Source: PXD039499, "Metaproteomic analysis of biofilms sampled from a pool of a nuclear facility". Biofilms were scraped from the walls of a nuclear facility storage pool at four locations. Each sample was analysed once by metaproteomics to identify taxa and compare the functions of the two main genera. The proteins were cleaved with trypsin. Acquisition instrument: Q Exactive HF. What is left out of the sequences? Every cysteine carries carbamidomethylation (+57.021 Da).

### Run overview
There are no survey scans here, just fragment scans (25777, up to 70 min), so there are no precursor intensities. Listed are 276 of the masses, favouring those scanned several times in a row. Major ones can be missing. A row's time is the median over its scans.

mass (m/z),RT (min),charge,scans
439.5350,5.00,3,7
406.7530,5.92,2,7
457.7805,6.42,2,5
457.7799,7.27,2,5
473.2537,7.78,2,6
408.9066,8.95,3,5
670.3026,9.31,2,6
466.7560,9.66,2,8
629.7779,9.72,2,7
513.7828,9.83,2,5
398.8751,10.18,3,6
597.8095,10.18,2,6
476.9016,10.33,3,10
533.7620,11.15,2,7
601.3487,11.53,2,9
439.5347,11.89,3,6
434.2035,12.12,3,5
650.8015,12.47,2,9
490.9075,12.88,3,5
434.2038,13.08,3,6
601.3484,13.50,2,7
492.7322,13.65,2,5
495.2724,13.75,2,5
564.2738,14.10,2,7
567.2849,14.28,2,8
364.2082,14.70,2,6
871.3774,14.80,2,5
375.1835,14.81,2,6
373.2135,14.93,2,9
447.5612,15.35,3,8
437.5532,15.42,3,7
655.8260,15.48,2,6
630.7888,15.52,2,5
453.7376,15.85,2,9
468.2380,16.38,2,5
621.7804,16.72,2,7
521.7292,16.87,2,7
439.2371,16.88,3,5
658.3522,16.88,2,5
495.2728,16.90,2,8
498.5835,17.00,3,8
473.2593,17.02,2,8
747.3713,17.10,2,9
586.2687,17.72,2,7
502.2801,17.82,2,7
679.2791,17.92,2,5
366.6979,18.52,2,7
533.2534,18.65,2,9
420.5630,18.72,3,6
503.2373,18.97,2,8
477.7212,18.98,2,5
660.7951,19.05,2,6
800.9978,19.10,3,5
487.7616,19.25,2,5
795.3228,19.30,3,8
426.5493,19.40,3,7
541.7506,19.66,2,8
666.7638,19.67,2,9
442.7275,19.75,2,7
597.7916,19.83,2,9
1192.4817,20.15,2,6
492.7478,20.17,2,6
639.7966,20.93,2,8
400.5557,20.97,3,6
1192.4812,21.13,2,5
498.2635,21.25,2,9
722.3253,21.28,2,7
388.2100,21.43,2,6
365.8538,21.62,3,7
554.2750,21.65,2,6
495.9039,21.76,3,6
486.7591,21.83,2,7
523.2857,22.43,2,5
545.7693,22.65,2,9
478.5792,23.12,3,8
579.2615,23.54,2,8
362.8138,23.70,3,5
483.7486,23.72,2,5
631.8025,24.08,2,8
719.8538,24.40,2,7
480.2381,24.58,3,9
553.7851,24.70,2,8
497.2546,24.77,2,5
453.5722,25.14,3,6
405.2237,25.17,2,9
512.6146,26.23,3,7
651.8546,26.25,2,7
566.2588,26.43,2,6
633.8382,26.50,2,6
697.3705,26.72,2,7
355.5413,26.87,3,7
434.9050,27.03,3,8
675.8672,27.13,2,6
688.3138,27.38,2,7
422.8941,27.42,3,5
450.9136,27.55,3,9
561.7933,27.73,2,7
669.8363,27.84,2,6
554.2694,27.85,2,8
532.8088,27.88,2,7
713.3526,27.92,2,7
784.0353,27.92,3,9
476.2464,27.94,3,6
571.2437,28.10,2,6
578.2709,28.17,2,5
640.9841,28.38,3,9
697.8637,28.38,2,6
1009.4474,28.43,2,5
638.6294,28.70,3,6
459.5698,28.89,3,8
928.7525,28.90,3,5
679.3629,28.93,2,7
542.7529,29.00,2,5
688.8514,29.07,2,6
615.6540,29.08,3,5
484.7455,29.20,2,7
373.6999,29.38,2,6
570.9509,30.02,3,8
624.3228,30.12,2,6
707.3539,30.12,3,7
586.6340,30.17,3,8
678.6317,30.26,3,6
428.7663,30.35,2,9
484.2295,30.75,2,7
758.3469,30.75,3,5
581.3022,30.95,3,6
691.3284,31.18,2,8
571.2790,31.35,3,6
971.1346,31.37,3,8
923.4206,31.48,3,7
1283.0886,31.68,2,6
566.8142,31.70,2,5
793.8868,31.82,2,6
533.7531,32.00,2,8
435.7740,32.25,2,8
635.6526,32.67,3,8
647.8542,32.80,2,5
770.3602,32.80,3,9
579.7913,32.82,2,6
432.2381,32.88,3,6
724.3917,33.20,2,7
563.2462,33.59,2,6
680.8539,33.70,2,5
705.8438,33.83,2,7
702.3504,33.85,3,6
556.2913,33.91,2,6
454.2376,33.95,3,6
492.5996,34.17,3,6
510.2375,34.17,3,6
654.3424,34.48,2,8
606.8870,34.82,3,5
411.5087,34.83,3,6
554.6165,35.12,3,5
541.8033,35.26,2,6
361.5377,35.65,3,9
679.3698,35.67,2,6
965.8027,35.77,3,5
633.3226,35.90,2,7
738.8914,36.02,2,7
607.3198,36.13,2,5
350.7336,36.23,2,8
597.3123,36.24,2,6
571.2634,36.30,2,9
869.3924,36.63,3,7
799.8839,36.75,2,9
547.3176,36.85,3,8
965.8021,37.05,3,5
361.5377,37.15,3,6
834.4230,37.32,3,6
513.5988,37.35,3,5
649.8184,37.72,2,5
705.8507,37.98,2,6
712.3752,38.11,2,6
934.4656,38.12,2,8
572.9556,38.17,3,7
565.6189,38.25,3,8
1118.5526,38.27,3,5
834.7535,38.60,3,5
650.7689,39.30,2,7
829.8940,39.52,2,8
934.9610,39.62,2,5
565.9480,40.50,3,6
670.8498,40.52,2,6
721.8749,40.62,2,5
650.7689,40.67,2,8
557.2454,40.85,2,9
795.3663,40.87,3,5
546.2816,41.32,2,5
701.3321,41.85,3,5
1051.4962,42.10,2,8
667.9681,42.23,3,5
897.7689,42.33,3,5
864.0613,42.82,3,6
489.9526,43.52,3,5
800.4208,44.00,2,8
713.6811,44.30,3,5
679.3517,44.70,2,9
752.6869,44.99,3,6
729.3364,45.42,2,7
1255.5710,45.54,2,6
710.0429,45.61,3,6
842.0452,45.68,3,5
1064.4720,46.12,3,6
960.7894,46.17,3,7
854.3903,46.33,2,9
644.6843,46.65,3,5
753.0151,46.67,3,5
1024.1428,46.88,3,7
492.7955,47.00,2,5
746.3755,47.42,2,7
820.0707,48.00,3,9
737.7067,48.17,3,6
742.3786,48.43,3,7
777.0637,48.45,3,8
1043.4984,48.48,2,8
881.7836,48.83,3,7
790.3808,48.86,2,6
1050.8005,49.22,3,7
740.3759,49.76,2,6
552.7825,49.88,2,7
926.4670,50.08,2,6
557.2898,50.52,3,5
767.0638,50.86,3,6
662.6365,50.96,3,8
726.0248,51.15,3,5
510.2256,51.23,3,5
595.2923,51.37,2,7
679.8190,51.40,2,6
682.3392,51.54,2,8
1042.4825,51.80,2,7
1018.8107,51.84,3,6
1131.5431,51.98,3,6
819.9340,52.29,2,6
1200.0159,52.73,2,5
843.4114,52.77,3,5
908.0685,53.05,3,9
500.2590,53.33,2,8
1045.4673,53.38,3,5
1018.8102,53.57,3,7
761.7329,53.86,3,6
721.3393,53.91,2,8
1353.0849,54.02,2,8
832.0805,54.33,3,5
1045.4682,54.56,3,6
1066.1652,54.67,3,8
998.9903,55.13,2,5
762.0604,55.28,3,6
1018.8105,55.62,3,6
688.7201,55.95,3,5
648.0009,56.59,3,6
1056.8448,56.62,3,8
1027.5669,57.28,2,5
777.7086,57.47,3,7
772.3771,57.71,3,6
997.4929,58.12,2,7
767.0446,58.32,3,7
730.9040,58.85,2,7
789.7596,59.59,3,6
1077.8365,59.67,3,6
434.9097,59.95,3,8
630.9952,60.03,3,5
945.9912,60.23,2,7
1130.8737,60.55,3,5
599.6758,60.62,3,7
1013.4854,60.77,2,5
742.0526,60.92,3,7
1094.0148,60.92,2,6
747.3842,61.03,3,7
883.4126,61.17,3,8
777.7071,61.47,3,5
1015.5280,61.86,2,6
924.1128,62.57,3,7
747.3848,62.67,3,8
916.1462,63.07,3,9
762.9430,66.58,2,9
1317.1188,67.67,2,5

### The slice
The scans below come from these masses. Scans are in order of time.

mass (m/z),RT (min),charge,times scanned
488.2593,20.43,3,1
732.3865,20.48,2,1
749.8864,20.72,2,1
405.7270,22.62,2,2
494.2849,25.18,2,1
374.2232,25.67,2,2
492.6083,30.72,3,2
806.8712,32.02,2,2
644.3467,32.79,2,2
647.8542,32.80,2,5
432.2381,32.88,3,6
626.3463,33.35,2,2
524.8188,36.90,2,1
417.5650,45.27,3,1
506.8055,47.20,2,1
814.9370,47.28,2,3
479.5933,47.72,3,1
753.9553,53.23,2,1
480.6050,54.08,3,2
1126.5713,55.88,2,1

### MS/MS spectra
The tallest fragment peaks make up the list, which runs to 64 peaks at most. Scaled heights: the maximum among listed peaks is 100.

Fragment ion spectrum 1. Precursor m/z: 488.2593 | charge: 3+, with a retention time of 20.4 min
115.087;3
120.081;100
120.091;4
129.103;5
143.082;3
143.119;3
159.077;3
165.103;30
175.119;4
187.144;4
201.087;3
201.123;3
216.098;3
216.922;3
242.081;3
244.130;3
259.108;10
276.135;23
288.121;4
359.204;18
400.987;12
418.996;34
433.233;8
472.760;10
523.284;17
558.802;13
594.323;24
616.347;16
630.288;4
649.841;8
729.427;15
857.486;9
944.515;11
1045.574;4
Fragment annotation: y1 +R (175.119), y3 +PS (359.204), y5 +EK (616.347), y6 +L (729.427), y7 +Q (857.486), y8 +S (944.515), y8^2 (472.760), y9 +T (1045.574), y9^2 (523.284), y10^2 +A (558.802), y11^2 +A (594.323), b2 +FQ (276.135), y12-17^2 (649.841), b2-17 (259.108), int(AA-28) (115.087), int(AA) (143.082), int(SQ) (216.098), int(AAT) (244.130), F immonium (120.081)
Putative peptide: FQAATSQLEKPSR
Certainty: almost certain
Alternatives: none

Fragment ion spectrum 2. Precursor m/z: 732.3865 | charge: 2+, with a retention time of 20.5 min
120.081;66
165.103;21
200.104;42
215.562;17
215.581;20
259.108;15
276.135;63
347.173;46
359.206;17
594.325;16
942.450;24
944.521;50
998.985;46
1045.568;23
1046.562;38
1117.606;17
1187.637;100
Fragment annotation: y3 +PSR (359.206), y8 (944.521), y9 +T (1045.568), y11 +AA (1187.637), y11^2 (594.325), b2 +FQ (276.135), b3 +A (347.173), b2-17 (259.108), int(QA) (200.104), F immonium (120.081)
Putative peptide: FQAATSQLEKPSR at M+1
Certainty: highly likely
Alternatives: none

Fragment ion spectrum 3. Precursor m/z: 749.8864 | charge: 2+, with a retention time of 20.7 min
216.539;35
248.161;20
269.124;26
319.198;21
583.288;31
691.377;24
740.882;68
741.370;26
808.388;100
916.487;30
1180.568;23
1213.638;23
Fragment annotation: y2 +TK (248.161), y3 +A (319.198), y6 +PFQ (691.377), y8 +PQ (916.487), y11 +PAE (1213.638), b5 (583.288), b7 +PQ (808.388), b10 +PFQ (1180.568), b2-17 (269.124), precursor-18^2 (740.882), precursor-17^2 (741.370)
Putative peptide: ERPAEPQPFQATK
Certainty: highly likely
Alternatives: none

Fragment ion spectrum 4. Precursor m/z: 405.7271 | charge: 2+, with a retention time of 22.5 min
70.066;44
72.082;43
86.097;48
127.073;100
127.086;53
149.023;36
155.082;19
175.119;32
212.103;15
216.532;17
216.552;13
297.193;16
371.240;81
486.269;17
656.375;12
Fragment annotation: y1 +R (175.119), y3 +PV (371.240), y4 +D (486.269), y6 +GI (656.375), b2 +GP (155.082), b3 +G (212.103), a2 (127.086), P immonium (70.066), V immonium (72.082), L/I immonium (86.097)
Putative peptide: GPGIDPVR
Certainty: almost certain
Alternatives: none

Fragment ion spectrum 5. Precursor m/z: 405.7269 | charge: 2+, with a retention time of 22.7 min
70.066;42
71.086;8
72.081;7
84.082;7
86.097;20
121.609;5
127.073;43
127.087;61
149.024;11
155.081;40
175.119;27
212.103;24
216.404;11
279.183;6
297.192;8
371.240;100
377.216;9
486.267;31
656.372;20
Same precursor as scan 4 and at about the same time. Recurring here: that scan's b2, b3, y1, y3, y4 and y6.
Fragment annotation: y1 +R (175.119), y3 +PV (371.240), y4 +D (486.267), y6 +GI (656.372), y7^2 +P (377.216), b2 +GP (155.081), b3 +G (212.103), a2 (127.087), P immonium (70.066), V immonium (72.081), L/I immonium (86.097)
Putative peptide: GPGIDPVR
Certainty: almost certain
Alternatives: none

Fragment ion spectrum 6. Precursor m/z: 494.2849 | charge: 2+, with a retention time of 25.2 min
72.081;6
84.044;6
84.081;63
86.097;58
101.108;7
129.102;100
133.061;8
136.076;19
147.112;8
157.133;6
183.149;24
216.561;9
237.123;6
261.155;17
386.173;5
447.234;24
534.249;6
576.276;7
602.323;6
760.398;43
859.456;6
Fragment annotation: y1 +K (147.112), y3 +GG (261.155), y4 +W (447.234), y5 +E (576.276), y7 +AI (760.398), y8 +V (859.456), y1-18 (129.102), a1 (101.108), V immonium (72.081), E-18 immonium (84.044), K-17 immonium (84.081), L/I immonium (86.097)
Putative peptide: KVAIEWGGK
Certainty: almost certain
Alternatives: none

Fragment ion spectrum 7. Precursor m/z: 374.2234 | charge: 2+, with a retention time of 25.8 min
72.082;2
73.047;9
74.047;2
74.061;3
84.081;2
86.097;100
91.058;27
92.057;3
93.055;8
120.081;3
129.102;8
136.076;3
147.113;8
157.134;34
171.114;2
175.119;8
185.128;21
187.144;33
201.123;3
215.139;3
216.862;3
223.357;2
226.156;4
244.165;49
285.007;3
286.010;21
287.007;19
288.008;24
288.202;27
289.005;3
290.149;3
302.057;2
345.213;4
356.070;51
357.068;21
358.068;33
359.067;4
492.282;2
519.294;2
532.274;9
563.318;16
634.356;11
Fragment annotation: y1 +K (147.113), y2 +P (244.165), y3 +T (345.213), y4 +F (492.282), y5 +A (563.318), y6 +A (634.356), b2 +LA (185.128), y1-18 (129.102), y2-18 (226.156), a2 (157.134), int(AAF) (290.149), T immonium (74.061), K-17 immonium (84.081), L/I immonium (86.097), F immonium (120.081)
Putative peptide: LAAFTPK
Certainty: almost certain
Alternatives: none

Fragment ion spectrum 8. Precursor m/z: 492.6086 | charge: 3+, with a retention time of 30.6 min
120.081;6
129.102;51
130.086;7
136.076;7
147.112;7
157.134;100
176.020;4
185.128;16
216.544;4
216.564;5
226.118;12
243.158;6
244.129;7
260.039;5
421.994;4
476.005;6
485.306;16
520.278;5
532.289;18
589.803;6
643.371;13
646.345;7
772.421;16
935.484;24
Fragment annotation: y1 +K (147.112), y5 (485.306), y5^2 (243.158), y7 +GT (643.371), y8 +E (772.421), y9 +Y (935.484), y10^2 +K (532.289), y11^2 +D (589.803), y12^2 +L (646.345), b2 +AI (185.128), y1-18 (129.102), y1-17 (130.086), a2 (157.134), int(DK) (244.129), int(LDKY) (520.278), Y immonium (136.076)
Putative peptide: AILDKYEGTPAAVK
Certainty: almost certain
Alternatives: none

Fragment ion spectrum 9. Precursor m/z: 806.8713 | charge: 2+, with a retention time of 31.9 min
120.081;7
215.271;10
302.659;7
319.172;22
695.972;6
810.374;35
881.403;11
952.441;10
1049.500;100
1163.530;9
Fragment annotation: y3 +GSR (319.172), y7 (810.374), y8 +A (881.403), y9 +A (952.441), y10 +P (1049.500), y11 +N (1163.530), F immonium (120.081)
Putative peptide: FSTNNPAATQFDGSR
Certainty: highly likely
Alternatives: none

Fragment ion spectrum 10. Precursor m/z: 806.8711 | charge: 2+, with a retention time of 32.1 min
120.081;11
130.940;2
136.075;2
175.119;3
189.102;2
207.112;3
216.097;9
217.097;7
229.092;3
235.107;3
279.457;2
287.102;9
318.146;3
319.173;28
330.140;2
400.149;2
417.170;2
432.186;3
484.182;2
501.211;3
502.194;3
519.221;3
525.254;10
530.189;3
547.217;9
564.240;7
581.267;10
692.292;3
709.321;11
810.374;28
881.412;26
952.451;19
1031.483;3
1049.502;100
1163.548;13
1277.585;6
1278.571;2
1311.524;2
The same precursor as scan 9 and at about the same time. Shared peaks include that scan's y3, y7, y8, y9, y10 and y11.
Fragment annotation: y1 +R (175.119), y3 +GS (319.173), y5 +FD (581.267), y6 +Q (709.321), y7 +T (810.374), y8 +A (881.412), y9 +A (952.451), y10 +P (1049.502), y10^2 (525.254), y11 +N (1163.548), y12 +N (1277.585), b2 +FS (235.107), b5 +TNN (564.240), y4-17 (417.170), y10-18 (1031.483), b2-18 (217.097), b3-18 (318.146), b4-18 (432.186), b5-17 (547.217), a2 (207.112), int(TN) (216.097), int(NN) (229.092), int(TNN) (330.140), F immonium (120.081)
Putative peptide: FSTNNPAATQFDGSR
Certainty: almost certain
Alternatives: none

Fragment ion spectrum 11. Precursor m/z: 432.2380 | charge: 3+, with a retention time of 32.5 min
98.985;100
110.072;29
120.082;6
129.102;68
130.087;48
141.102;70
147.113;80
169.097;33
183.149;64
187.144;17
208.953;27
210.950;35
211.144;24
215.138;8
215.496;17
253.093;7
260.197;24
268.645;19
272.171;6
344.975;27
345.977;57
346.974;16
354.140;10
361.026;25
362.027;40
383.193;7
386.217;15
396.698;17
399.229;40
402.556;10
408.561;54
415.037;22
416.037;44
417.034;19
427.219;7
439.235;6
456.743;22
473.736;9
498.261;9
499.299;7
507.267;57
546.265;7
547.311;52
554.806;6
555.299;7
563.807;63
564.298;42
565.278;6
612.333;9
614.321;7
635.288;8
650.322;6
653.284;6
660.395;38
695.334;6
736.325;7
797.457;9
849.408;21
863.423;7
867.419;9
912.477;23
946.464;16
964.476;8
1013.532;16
Fragment annotation: y1 +K (147.113), y2 +L (260.197), y5 +DAT (547.311), y6 +I (660.395), y7 +H (797.457), y7^2 (399.229), y8 +D (912.477), y8^2 (456.743), y9 +T (1013.532), y9^2 (507.267), y10^2 +L (563.807), y11^2 +P (612.333), y11^3 (408.561), b2 +AP (169.097), b5 +LTD (498.261), b8 +HID (863.423), y1-18 (129.102), y1-17 (130.087), y10-18^2 (554.806), y10-17^2 (555.299), a2 (141.102), int(PL-28) (183.149), int(LT-28) (187.144), int(PL) (211.144), int(LT) (215.138), int(DH) (253.093), int(TDH) (354.140), int(PLTD) (427.219), H immonium (110.072)
Putative peptide: APLTDHIDATLK
Certainty: almost certain
Alternatives: none

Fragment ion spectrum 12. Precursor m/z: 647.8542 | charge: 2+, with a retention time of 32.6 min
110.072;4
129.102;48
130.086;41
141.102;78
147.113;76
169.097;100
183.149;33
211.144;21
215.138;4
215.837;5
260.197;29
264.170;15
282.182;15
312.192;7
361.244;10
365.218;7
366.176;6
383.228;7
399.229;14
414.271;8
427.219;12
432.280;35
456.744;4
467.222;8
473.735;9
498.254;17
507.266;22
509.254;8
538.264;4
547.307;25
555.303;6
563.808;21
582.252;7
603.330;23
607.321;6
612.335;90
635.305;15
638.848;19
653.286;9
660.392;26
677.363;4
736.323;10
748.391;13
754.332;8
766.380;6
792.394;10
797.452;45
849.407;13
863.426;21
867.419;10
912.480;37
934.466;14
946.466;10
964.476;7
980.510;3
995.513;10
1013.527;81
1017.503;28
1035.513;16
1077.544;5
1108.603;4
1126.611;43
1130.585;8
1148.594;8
Same neutral mass as scan 11, at another charge and at about the same time. Shared peaks include scan 11's y7, y7^2, y8, y8^2, y9, y9^2, y10^2 and y11^2.
Fragment annotation: y1 +K (147.113), y2 +L (260.197), y3 +T (361.244), y4 +A (432.280), y5 +D (547.307), y6 +I (660.392), y7 +H (797.452), y7^2 (399.229), y8 +D (912.480), y8^2 (456.744), y9 +T (1013.527), y9^2 (507.266), y10 +L (1126.611), y10^2 (563.808), y11^2 +P (612.335), b2 +AP (169.097), b3 +L (282.182), b4 +T (383.228), b5 +D (498.254), b8 +HID (863.426), b9 +A (934.466), b10 +T (1035.513), b11 +L (1148.594), y1-18 (129.102), y1-17 (130.086), y4-18 (414.271), y9-18 (995.513), y10-18 (1108.603), y11-18^2 (603.330), b3-18 (264.170), b4-18 (365.218), b10-18 (1017.503), b10-18^2 (509.254), b11-18 (1130.585), a2 (141.102), precursor-18^2 (638.848), int(PL-28) (183.149), int(PL) (211.144), int(LT) (215.138), int(PLT) (312.192), int(DHI) (366.176), int(PLTD) (427.219), int(LTDH) (467.222), int(PLTDHI) (677.363), H immonium (110.072)
Putative peptide: APLTDHIDATLK
Certainty: almost certain
Alternatives: none

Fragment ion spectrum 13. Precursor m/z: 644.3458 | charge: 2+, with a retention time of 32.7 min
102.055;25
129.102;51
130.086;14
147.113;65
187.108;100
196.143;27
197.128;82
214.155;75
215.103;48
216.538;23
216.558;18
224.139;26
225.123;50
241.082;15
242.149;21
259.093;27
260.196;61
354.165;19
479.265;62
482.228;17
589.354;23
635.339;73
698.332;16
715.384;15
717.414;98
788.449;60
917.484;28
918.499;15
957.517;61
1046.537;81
Fragment annotation: y1 +K (147.113), y2 +L (260.196), y5 +TVE (589.354), y7 +GA (717.414), y8 +A (788.449), y9 +E (917.484), y10 +E (1046.537), b2 +QL (242.149), y1-18 (129.102), y1-17 (130.086), b2-18 (224.139), b2-17 (225.123), b3-17 (354.165), b4-18 (482.228), a2 (214.155), precursor-18^2 (635.339), int(EE-18) (241.082), int(EE) (259.093), E immonium (102.055)
Putative peptide: QLEEAGATVELK
Certainty: almost certain
Alternatives: none

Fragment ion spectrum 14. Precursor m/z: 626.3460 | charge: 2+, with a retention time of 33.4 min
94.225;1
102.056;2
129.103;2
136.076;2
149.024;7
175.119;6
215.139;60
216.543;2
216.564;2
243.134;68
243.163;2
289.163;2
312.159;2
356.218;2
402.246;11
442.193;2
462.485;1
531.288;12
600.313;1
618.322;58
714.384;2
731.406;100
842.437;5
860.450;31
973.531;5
Fragment annotation: b6 (618.322), b7 +L (731.406), b8 +E (860.450), b9 +L (973.531), y1-18 (129.103), b6-18 (600.313), b7-17 (714.384), b8-18 (842.437), int(LE-28) (215.139), int(LE) (243.134), int(LEL) (356.218), E immonium (102.056)
Putative peptide: FGKDAVLELMK at M+1
Certainty: less likely
Alternatives: none

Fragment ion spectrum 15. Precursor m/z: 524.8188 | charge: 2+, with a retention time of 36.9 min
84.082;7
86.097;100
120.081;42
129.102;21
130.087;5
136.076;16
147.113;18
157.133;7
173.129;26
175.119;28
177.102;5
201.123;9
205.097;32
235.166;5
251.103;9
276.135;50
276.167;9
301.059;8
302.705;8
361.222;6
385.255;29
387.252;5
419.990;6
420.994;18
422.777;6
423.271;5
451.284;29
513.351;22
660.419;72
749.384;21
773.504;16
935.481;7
Fragment annotation: y1 +R (175.119), y3 +PI (385.255), y4 +K (513.351), y5 +F (660.419), y6 +I (773.504), y6^2 (387.252), y7^2 +A (422.777), y8^2 +G (451.284), b2 +FG (205.097), b3 +A (276.135), a2 (177.102), K-17 immonium (84.082), L/I immonium (86.097), F immonium (120.081)
Putative peptide: FGAIFKPIR
Certainty: almost certain
Alternatives: none

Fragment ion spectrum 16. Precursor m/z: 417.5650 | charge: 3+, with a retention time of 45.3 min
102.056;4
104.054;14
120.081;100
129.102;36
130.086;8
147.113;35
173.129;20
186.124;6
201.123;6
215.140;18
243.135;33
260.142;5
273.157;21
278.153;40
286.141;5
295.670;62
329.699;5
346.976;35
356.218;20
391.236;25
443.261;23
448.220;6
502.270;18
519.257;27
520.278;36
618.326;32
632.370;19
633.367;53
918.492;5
Fragment annotation: y1 +K (147.113), y2 +M (278.153), y3 +L (391.236), y4 +E (520.278), y5 +L (633.367), y8 +DAV (918.492), b4 (448.220), b5 +A (519.257), b6 +V (618.326), y1-18 (129.102), y1-17 (130.086), y2-18 (260.142), y4-18 (502.270), int(GK) (186.124), int(LE-28) (215.140), int(LE) (243.135), int(DAV) (286.141), int(LEL) (356.218), E immonium (102.056), M immonium (104.054), F immonium (120.081)
Putative peptide: FGKDAVLELMK
Certainty: almost certain
Alternatives: none

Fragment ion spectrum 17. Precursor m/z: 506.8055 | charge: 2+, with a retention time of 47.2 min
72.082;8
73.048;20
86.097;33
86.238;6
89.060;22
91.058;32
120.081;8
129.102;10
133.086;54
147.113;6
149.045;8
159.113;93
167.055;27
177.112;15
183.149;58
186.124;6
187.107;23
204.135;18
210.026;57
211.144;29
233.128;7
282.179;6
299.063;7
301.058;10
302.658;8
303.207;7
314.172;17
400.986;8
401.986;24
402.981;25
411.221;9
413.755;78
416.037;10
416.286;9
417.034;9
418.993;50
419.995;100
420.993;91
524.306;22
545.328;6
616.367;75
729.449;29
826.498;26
Fragment annotation: y1 +K (147.113), y2 +G (204.135), y3 +V (303.207), y4 +L (416.286), y5 +E (545.328), y6 +A (616.367), y7 +L (729.449), y8 +P (826.498), y8^2 (413.755), b2 +SV (187.107), y1-18 (129.102), y2-18 (186.124), a2 (159.113), int(PLA) (282.179), int(LAE) (314.172), int(PLAE) (411.221), int(PLAEL) (524.306), V immonium (72.082), L/I immonium (86.097)
Putative peptide: SVPLAELVGK
Certainty: almost certain
Alternatives: none

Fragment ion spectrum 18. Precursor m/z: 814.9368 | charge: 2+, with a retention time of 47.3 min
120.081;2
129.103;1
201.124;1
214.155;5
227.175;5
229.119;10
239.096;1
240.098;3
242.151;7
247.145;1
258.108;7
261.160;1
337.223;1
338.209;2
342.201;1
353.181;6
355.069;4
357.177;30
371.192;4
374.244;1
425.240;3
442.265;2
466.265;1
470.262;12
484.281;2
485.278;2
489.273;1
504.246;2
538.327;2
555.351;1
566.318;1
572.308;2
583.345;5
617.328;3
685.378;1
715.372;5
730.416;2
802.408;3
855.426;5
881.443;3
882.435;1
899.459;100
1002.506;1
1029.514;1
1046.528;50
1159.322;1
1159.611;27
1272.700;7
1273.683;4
Fragment annotation: y7 (715.372), y8 +S (802.408), y9 +P (899.459), y10 +F (1046.528), y11 +L (1159.611), y12 +I (1272.700), b2 +VE (229.119), b3 +Q (357.177), b4 +I (470.262), b5 +L (583.345), b6 +F (730.416), y9-18 (881.443), y9-17 (882.435), b5-17 (566.318), a2 (201.124), a4 (442.265), a5 (555.351), int(QI-28) (214.155), int(IL) (227.175), int(EQ-18) (240.098), int(QI) (242.151), int(EQ) (258.108), int(LF) (261.160), int(EQI-18) (353.181), int(EQI) (371.192), int(ILF) (374.244), int(EQIL) (484.281), F immonium (120.081)
Putative peptide: VEQILFPSPSTGTPR
Certainty: almost certain
Alternatives: none

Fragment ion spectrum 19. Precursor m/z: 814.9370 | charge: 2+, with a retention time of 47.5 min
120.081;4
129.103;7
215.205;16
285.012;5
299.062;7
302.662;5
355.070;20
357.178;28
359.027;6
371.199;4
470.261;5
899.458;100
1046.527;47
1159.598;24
The same precursor as scan 18 and at about the same time. Shared peaks include scan 18's b3, b4, y9 and y10.
Fragment annotation: y9 (899.458), y10 +F (1046.527), b3 +VEQ (357.178), b4 +I (470.261), F immonium (120.081)
Putative peptide: VEQILFPSPSTGTPR
Certainty: highly likely
Alternatives: none

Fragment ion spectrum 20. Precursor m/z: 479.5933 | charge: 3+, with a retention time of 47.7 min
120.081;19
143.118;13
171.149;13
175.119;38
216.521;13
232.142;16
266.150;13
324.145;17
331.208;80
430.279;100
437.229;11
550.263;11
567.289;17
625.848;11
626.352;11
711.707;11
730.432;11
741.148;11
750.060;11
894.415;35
Fragment annotation: y1 +R (175.119), y2 +G (232.142), y3 +V (331.208), y4 +V (430.279), y12^2 (625.848), b2 +WH (324.145), b3 +I (437.229), b8 (894.415), y12^2 13C (626.352)
Putative peptide: WHIVDADGLVVGR
Certainty: almost certain
Alternatives: none

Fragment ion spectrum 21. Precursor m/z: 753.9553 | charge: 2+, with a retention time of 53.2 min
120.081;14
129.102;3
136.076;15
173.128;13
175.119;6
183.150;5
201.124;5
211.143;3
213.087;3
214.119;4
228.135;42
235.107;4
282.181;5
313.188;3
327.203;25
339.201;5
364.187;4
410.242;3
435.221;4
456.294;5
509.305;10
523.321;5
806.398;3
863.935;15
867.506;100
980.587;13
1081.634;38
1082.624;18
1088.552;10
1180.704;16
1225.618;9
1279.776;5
Fragment annotation: y1 +R (175.119), y4 +PIA (456.294), y8 (867.506), y9 +I (980.587), y10 +T (1081.634), y11 +V (1180.704), y12 +V (1279.776), b2 +IN (228.135), b3 +V (327.203), b5-18 (509.305), int(IP-28) (183.150), int(IP) (211.143), int(NV) (214.119), int(PIA) (282.181), int(NVV) (313.188)
Putative peptide: INVVTIPTNVPIAR
Certainty: almost certain
Alternatives: none
Another precursor seems to contribute: SIYAVPLQYHAEGLDSEVLR/3 at m/z 754.06, with b2 (201.124), b3 (364.187), b4 (435.221), y10 (1088.552), y11 (1225.618)

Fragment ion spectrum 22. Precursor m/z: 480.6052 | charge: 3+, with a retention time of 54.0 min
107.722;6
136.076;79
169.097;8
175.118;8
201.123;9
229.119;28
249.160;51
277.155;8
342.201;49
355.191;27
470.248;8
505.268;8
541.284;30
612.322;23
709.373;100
Fragment annotation: y1 +R (175.118), y4 +ASH (470.248), y5 +A (541.284), y6 +A (612.322), y7 +P (709.373), y7^2 (355.191), b2 +YL (277.155), b4 +LD (505.268), a2 (249.160), int(PA) (169.097), int(LD-28) (201.123), int(LD) (229.119), int(LLD) (342.201), Y immonium (136.076)
Putative peptide: YLLDLLPAAASHR
Certainty: almost certain
Alternatives: none

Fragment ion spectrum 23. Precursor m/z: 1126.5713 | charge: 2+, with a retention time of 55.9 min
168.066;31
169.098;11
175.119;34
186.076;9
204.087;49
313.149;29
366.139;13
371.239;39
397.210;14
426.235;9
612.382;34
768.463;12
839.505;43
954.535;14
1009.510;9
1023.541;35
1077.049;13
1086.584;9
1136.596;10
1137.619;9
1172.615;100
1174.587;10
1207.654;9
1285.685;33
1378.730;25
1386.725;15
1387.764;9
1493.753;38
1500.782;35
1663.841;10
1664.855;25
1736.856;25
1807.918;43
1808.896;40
Fragment annotation: y1 +R (175.119), y6 (612.382), y8 +GV (768.463), y9 +A (839.505), y10 +D (954.535), y12 +SM (1172.615), y13 +I (1285.685), y14 +T (1386.725), y15 +N (1500.782), y16 +Y (1663.841), y18 +GS (1807.918), b4-18 (313.149), b5-18 (426.235), y16 13C (1664.855)
Putative peptide: ATASIGSYNTISMDAGVGGPLIR at M+1
Certainty: almost certain
Alternatives: none

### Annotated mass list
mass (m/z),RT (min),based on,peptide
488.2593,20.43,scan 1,FQAATSQLEKPSR
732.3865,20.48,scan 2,FQAATSQLEKPSR at M+1
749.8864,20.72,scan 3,ERPAEPQPFQATK
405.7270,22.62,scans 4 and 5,GPGIDPVR
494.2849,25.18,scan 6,KVAIEWGGK
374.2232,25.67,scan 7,LAAFTPK
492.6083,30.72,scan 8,AILDKYEGTPAAVK
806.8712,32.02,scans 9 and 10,FSTNNPAATQFDGSR
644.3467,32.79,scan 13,QLEEAGATVELK
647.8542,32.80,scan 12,APLTDHIDATLK
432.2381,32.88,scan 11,APLTDHIDATLK
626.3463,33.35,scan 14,FGKDAVLELMK at M+1 (only a guess)
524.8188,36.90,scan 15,FGAIFKPIR
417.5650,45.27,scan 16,FGKDAVLELMK
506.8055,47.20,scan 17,SVPLAELVGK
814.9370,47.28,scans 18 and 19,VEQILFPSPSTGTPR
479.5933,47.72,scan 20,WHIVDADGLVVGR
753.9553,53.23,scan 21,INVVTIPTNVPIAR
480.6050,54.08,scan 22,YLLDLLPAAASHR
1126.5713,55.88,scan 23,ATASIGSYNTISMDAGVGGPLIR at M+1